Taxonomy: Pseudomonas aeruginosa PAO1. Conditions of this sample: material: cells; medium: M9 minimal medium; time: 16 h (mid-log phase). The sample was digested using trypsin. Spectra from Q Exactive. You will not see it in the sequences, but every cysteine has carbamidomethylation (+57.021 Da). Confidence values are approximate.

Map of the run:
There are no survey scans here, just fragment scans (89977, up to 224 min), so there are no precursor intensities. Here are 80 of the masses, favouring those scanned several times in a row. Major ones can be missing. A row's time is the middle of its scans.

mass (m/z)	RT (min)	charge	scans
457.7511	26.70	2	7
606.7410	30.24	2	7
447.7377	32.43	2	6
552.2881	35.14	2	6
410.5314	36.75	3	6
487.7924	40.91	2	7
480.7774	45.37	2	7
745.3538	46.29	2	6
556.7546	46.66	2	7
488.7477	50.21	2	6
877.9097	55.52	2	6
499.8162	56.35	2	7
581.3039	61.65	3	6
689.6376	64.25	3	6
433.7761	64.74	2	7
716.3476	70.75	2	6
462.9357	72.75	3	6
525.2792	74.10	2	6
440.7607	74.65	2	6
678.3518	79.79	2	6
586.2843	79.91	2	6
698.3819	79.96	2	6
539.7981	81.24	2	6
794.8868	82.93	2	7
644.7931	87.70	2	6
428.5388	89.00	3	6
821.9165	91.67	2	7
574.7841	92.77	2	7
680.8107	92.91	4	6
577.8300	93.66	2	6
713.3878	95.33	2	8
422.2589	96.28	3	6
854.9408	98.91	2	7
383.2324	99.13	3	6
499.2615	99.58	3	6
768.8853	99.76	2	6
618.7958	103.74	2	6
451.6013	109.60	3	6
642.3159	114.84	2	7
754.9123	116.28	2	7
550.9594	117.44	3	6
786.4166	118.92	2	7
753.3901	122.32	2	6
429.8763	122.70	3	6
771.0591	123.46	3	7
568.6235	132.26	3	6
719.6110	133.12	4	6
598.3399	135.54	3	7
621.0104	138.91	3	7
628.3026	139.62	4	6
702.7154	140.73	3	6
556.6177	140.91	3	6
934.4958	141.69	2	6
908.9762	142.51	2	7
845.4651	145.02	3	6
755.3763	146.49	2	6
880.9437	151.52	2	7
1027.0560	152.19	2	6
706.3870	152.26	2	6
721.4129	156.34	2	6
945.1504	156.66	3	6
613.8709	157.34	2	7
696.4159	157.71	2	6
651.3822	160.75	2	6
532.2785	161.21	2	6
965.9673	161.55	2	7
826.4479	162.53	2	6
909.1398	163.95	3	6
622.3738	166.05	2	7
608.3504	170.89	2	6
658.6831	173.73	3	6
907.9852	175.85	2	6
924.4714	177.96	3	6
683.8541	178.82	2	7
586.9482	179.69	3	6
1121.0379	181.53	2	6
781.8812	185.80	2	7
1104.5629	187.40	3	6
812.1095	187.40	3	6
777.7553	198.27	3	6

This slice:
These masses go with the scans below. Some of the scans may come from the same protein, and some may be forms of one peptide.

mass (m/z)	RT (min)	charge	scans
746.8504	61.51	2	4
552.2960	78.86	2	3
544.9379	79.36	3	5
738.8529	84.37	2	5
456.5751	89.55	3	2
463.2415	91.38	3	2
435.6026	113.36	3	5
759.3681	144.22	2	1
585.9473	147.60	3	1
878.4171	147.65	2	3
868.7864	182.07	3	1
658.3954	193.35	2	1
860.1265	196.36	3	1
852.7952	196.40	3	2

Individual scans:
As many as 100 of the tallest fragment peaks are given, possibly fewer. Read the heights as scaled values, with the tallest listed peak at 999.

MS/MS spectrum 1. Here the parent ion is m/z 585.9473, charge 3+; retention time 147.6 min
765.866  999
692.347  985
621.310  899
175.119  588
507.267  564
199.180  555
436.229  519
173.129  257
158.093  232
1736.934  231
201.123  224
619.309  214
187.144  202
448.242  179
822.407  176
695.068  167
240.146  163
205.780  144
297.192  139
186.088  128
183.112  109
Likeliest peptide: VTSNDEFGTLANAFNR - probable
Identified fragments:
692.347 y6
621.310 y5
175.119 y1
507.267 y4
436.229 y3
173.129 a2
158.093 y1-NH3
201.123 b2
186.088 AN internal
183.112 b2-H2O

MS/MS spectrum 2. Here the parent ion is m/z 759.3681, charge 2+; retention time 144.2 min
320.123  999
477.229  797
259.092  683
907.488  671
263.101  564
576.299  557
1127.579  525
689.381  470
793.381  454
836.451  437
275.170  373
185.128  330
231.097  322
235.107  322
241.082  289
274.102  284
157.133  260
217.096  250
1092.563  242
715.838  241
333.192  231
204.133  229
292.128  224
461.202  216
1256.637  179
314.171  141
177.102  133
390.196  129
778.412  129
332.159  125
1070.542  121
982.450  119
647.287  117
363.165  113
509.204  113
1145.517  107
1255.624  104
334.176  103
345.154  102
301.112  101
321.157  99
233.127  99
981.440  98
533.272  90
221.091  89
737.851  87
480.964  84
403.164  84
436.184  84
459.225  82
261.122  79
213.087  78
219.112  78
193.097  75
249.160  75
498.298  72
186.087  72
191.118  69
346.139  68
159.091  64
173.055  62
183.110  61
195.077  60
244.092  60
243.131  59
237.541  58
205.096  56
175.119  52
Likeliest peptide: FDGAGYAFLVSDAGK - confident
Identified fragments:
320.123 b3
477.229 y5
907.488 y9
263.101 b2
576.299 y6
1127.579 y11
689.381 y7
836.451 y8
275.170 y3
235.107 a2
274.102 SDA internal
204.133 y2
292.128 a3
390.196 y4
1070.542 y10
363.165 AGYA internal
1255.624 y13
301.112 DGAG internal
221.091 GY internal
459.225 y5-H2O
219.112 AF internal
193.097 GY-CO internal
186.087 GAG internal
191.118 AF-CO internal
173.055 DG internal
244.092 DGA internal

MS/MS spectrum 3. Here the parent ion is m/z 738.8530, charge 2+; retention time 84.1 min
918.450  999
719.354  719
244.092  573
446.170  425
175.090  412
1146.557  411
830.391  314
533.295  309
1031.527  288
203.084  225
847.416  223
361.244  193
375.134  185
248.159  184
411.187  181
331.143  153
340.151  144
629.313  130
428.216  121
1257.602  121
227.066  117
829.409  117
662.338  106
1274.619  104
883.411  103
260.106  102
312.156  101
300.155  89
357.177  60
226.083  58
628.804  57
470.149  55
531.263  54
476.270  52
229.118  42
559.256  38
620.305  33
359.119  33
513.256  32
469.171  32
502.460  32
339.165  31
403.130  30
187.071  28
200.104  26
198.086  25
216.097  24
Likeliest peptide: AMQDIAQGEGDLTK - confident
Identified fragments:
918.450 y9
719.354 y7
244.092 QD internal
446.170 b4
175.090 a2
1146.557 y11
830.391 y8-NH3
533.295 y5
1031.527 y10
203.084 b2
847.416 y8
361.244 y3
375.134 MQD internal
248.159 y2
331.143 b3
428.216 QDIA internal
1257.602 y12-NH3
829.409 y8-H2O
662.338 y6
1274.619 y12
260.106 MQ internal
300.155 DIA internal
357.177 QDI internal
628.804 y12-H2O²⁺
476.270 y4
229.118 DI internal
559.256 b5
359.119 GEGD internal
187.071 GE internal
200.104 AQ internal
216.097 QD-CO internal

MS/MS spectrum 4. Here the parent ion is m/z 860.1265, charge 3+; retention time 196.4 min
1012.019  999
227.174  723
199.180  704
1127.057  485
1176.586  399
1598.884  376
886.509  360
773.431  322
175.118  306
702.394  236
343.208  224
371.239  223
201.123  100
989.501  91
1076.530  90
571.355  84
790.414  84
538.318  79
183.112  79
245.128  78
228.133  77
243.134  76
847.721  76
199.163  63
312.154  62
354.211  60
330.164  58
Likeliest peptide: LIVTEPFVDAGTGEQILAMSLPVR plus a sodium ion in place of a proton (+21.982 Da), site not determined - possible
Identified fragments:
1012.019 y19²⁺
227.174 b2
199.180 a2
1127.057 y21²⁺
1176.586 y22²⁺
886.509 y8
773.431 y7
175.118 y1
702.394 y6
371.239 y3
201.123 VT internal
1076.530 y20²⁺
571.355 y5
538.318 b5-H2O
183.112 VT-H2O internal
245.128 PF internal
312.154 VTE-H2O internal
354.211 y3-NH3
330.164 VTE internal

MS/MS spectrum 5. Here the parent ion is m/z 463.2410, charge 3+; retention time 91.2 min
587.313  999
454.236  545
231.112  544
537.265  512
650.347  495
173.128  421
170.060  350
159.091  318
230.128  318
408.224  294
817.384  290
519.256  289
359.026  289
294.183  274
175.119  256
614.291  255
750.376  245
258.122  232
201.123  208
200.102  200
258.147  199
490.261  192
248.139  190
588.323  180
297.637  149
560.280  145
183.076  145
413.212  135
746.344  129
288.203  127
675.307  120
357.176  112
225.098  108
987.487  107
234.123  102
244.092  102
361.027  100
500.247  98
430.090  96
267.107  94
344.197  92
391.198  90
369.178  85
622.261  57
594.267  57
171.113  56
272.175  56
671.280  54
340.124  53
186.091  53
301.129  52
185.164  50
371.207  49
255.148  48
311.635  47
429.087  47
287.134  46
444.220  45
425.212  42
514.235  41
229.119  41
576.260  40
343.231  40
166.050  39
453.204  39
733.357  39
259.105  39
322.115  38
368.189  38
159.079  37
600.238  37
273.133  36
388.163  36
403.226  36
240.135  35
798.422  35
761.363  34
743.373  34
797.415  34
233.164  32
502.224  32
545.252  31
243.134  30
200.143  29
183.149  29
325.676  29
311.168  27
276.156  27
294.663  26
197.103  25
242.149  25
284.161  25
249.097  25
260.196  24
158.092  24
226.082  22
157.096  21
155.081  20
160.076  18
Likeliest peptide: none found
Several fragments fit a peptide of similar m/z: AQSLGIAADFHEK (3+, m/z 462.90): b2 200.102, y2 276.156, b3 287.134, y3 413.212, y4 560.280, y5 675.307, y6 746.344, y7 817.384, y9 987.487

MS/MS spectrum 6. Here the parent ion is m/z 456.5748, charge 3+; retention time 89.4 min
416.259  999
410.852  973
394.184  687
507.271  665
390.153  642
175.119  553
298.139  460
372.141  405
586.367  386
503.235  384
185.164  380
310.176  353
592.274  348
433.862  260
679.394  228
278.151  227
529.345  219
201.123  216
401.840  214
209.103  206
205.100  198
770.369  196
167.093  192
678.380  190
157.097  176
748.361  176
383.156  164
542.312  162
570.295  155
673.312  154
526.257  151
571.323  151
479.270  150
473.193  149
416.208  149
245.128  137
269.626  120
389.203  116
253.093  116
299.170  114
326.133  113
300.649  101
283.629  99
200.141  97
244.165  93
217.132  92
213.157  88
Likeliest peptide: HAGQLLGVAAGDMK - probable
Identified fragments:
394.184 b4
507.271 b5
503.235 y5-H2O
592.274 y6
278.151 y2
209.103 b2
748.361 y8
479.270 b11-H2O²⁺
245.128 b5-H2O²⁺
299.170 GQL internal

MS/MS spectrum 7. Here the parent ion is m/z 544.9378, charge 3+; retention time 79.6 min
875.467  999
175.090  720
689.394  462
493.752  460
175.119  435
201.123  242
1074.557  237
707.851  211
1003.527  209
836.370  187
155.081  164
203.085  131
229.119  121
Compared with scan 3, the neutral mass is about 156.10 Da heavier. Recurring here: that scan's b2. Shifted by that mass: scan 3's y5 to 689.394 (y6 here), y7 to 875.467 (y8 here), y8 to 1003.527 (y9 here), y9 to 1074.557 (y10 here).
Likeliest peptide: AMQDIAQGEGDLTKR - probable
Identified fragments:
875.467 y8
175.090 a2
689.394 y6
493.752 y9-NH3²⁺
175.119 y1
201.123 DI-CO internal
1074.557 y10
1003.527 y9
203.085 b2
229.119 DI internal

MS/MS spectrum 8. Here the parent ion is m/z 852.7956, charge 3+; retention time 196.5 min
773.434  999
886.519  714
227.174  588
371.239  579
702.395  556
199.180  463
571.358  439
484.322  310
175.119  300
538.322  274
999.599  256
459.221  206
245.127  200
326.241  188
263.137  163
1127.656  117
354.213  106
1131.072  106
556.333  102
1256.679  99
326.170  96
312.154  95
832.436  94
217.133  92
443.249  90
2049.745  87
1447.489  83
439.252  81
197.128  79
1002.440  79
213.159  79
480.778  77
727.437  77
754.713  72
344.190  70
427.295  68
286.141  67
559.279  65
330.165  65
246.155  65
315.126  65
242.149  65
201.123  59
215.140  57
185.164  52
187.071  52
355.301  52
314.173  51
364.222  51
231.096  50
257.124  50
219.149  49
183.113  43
Likeliest peptide: LIVTEPFVDAGTGEQILAMSLPVR - confident
Identified fragments:
773.434 y7
886.519 y8
227.174 b2
371.239 y3
702.395 y6
199.180 a2
571.358 y5
484.322 y4
175.119 y1
538.322 b5-H2O
999.599 y9
459.221 PFVD internal
245.127 PF internal
326.241 b3
1127.656 y10
354.213 y3-NH3
556.333 b5
312.154 VTE-H2O internal
217.133 PF-CO internal
443.249 IVTE internal
197.128 PV internal
213.159 IV internal
427.295 b4
286.141 VDA internal
330.165 VTE internal
315.126 GEQ internal
242.149 QI internal
201.123 VT internal
185.164 IV-CO internal
187.071 DA internal
231.096 TE internal
183.113 VT-H2O internal

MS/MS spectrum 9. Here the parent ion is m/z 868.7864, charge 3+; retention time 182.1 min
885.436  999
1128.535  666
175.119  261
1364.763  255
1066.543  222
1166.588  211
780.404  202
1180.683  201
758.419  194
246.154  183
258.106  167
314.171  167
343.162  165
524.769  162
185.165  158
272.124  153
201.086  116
Likeliest peptide: MHLVEGLASQLALLDQPDEANIAR - probable
Identified fragments:
885.436 y8
1128.535 y10
175.119 y1
1066.543 b10
780.404 b7
246.154 y2
524.769 b10-H2O²⁺
201.086 EA internal

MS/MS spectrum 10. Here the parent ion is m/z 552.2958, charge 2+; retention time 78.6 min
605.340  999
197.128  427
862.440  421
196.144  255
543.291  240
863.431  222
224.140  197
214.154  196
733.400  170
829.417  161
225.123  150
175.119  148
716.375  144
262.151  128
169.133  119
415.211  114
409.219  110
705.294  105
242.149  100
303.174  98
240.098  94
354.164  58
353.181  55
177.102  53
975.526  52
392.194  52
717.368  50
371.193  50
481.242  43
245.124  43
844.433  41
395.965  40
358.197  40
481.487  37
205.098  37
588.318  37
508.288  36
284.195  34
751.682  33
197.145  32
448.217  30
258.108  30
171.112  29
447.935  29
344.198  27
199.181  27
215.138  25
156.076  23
Likeliest peptide: QLEQPVFSR - confident
Identified fragments:
605.340 y5
197.128 PV internal
862.440 y7
543.291 precursor-H2O²⁺
224.140 b2-H2O
214.154 a2
733.400 y6
225.123 b2-NH3
175.119 y1
716.375 y6-NH3
262.151 y2
169.133 PV-CO internal
409.219 y3
242.149 b2
303.174 y5²⁺
240.098 EQ-H2O internal
354.164 b3-NH3
353.181 b3-H2O
975.526 y8
392.194 y3-NH3
371.193 b3
481.242 b4-H2O
245.124 y2-NH3
844.433 y7-H2O
358.197 y6-H2O²⁺
588.318 y5-NH3
508.288 y4
258.108 EQ internal
344.198 PVF internal

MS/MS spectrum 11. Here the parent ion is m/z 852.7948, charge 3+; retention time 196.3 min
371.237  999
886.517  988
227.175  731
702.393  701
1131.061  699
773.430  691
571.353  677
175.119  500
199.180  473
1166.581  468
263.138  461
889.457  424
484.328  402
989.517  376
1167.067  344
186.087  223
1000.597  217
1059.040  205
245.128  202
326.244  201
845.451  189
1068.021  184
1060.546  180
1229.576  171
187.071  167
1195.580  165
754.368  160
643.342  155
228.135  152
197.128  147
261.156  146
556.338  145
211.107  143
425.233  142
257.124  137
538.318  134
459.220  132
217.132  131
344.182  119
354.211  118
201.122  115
The same precursor as scan 8 and at about the same time. Shared peaks include that scan's b5, y1, y3, y4, y5, y6, y7 and y8.
Likeliest peptide: LIVTEPFVDAGTGEQILAMSLPVR - probable
Identified fragments:
371.237 y3
886.517 y8
227.175 b2
702.393 y6
773.430 y7
571.353 y5
175.119 y1
199.180 a2
484.328 y4
245.128 PF internal
326.244 b3
187.071 DA internal
197.128 PV internal
556.338 b5
538.318 b5-H2O
459.220 PFVD internal
217.132 PF-CO internal
354.211 y3-NH3
201.122 VT internal

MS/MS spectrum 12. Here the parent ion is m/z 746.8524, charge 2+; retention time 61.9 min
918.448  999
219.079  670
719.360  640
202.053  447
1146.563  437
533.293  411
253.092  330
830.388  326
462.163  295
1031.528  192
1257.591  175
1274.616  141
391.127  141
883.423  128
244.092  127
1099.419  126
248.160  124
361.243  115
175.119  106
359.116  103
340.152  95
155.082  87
Compared with scan 3, this peptide measures about 16.00 Da heavier. The peaks in common include that scan's y2, y3, y5, y7, y9, y10, y11 and y12. Shifted by that mass: scan 3's b2 to 219.079, b4 to 462.163.
Likeliest peptide: AM(ox)QDIAQGEGDLTK - confident
Identified fragments:
918.448 y9
219.079 b2
719.360 y7
1146.563 y11
533.293 y5
830.388 y8-NH3
462.163 b4
1031.528 y10
1257.591 y12-NH3
1274.616 y12
391.127 M(ox)QD internal
244.092 QD internal
248.160 y2
361.243 y3
359.116 GEGD internal
155.082 b2-CH4SO

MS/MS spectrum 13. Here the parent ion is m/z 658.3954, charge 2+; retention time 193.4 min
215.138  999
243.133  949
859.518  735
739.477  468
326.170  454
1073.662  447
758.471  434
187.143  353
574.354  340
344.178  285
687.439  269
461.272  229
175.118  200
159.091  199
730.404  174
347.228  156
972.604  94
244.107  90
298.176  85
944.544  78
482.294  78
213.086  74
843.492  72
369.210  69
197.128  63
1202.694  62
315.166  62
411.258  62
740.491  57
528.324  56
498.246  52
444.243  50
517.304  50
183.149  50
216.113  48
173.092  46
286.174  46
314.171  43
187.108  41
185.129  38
Likeliest peptide: LETLTAILNSLK - confident
Identified fragments:
215.138 a2
243.133 b2
859.518 y8
326.170 b3-H2O
1073.662 y10
758.471 y7
574.354 y5
344.178 b3
687.439 y6
461.272 y4
347.228 y3
972.604 y9
1202.694 y11
315.166 LNS internal
528.324 y10-H2O²⁺
444.243 y4-NH3
173.092 TA internal
286.174 LTA internal
185.129 AI internal

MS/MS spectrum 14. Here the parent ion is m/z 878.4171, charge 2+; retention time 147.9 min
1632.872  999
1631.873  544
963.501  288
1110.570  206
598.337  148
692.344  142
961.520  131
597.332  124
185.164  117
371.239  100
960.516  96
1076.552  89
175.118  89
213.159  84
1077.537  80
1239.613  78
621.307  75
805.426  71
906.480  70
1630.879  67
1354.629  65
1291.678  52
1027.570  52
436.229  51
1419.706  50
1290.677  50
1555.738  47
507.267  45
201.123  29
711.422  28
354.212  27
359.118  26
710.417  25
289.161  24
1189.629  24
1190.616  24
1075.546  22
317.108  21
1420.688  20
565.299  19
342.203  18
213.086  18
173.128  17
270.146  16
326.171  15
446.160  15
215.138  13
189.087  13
The same neutral mass as scan 1, at another charge and at about the same time. Shared peaks include that scan's b2, y1, y3, y4, y5 and y6.
Likeliest peptide: VTSNDEFGTLANAFNR - confident
Identified fragments:
963.501 y9
1110.570 y10
692.344 y6
175.118 y1
1239.613 y11
621.307 y5
805.426 y7
906.480 y8
1354.629 y12
436.229 y3
1555.738 y14
507.267 y4
201.123 b2
359.118 NDE internal
289.161 y2
317.108 SND internal
173.128 a2
270.146 b3-H2O

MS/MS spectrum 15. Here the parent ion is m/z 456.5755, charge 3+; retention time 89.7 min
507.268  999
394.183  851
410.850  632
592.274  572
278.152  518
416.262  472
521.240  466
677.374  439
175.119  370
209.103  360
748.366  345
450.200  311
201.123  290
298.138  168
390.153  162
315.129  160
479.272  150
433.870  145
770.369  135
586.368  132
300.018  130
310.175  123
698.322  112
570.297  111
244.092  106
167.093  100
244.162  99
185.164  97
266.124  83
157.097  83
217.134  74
Same precursor as scan 6 and at about the same time. Recurring here: that scan's b2, b4, b5, y2, y6 and y8.
Likeliest peptide: HAGQLLGVAAGDMK - confident
Identified fragments:
507.268 b5
394.183 b4
592.274 y6
278.152 y2
521.240 y5
677.374 b7
209.103 b2
748.366 y8
450.200 y4
315.129 AAGD internal
479.272 b11-H2O²⁺
244.092 AGD internal
266.124 b3
157.097 GV internal

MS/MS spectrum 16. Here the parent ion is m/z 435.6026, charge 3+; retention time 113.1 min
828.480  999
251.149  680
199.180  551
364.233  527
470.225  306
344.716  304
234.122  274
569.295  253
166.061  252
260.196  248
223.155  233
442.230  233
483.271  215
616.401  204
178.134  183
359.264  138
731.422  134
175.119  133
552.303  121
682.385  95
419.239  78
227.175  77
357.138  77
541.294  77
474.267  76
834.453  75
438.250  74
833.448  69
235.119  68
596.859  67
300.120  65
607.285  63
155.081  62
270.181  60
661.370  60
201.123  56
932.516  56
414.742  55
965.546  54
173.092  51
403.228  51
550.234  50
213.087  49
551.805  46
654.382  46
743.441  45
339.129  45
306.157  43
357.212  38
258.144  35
Likeliest peptide: ILLHPDSGLVLK - confident
Identified fragments:
828.480 y8
199.180 a2
364.233 LLH internal
470.225 PDSGL internal
569.295 PDSGLV internal
260.196 y2
483.271 y9²⁺
616.401 y6
359.264 y3
731.422 y7
227.175 b2
357.138 PDSG internal
474.267 y9-H2O²⁺
833.448 b8
300.120 PDS internal
270.181 GLV internal
414.742 y8²⁺
965.546 y9
357.212 y7-H2O²⁺
258.144 SGL internal

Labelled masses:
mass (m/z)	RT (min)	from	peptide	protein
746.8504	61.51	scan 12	AM(ox)QDIAQGEGDLTK	pctC (or a close relative)
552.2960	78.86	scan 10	QLEQPVFSR	pctC
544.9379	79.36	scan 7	AMQDIAQGEGDLTKR	pctC (or a close relative)
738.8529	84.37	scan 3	AMQDIAQGEGDLTK	pctC (or a close relative)
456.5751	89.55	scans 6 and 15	HAGQLLGVAAGDMK	pctC
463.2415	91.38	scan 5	unassigned	-
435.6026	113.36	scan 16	ILLHPDSGLVLK	pctC
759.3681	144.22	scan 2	FDGAGYAFLVSDAGK	pctC
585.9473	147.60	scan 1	VTSNDEFGTLANAFNR	pctC
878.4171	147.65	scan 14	VTSNDEFGTLANAFNR	pctC
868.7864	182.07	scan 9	MHLVEGLASQLALLDQPDEANIAR	pctC
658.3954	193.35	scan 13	LETLTAILNSLK	pctC
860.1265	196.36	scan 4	LIVTEPFVDAGTGEQILAMSLPVR, carrying a sodium ion in place of a proton (+21.982 Da) at an undetermined site (only a guess)	pctC, if the peptide is right
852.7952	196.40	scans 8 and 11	LIVTEPFVDAGTGEQILAMSLPVR	pctC

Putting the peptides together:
- Scans 1, 2, 3, 6, 7, 8, 9, 10, 11, 12, 13, 14, 15 and 16: 10 peptides of Methyl-accepting chemotaxis protein PctC (pctC, Q9HW93). These scans cover residues 65-97, 141-217, 313-327 and 330-345 of its 632 residues. 2 of the peptides could also come from a close relative. Scan 4 may belong here too.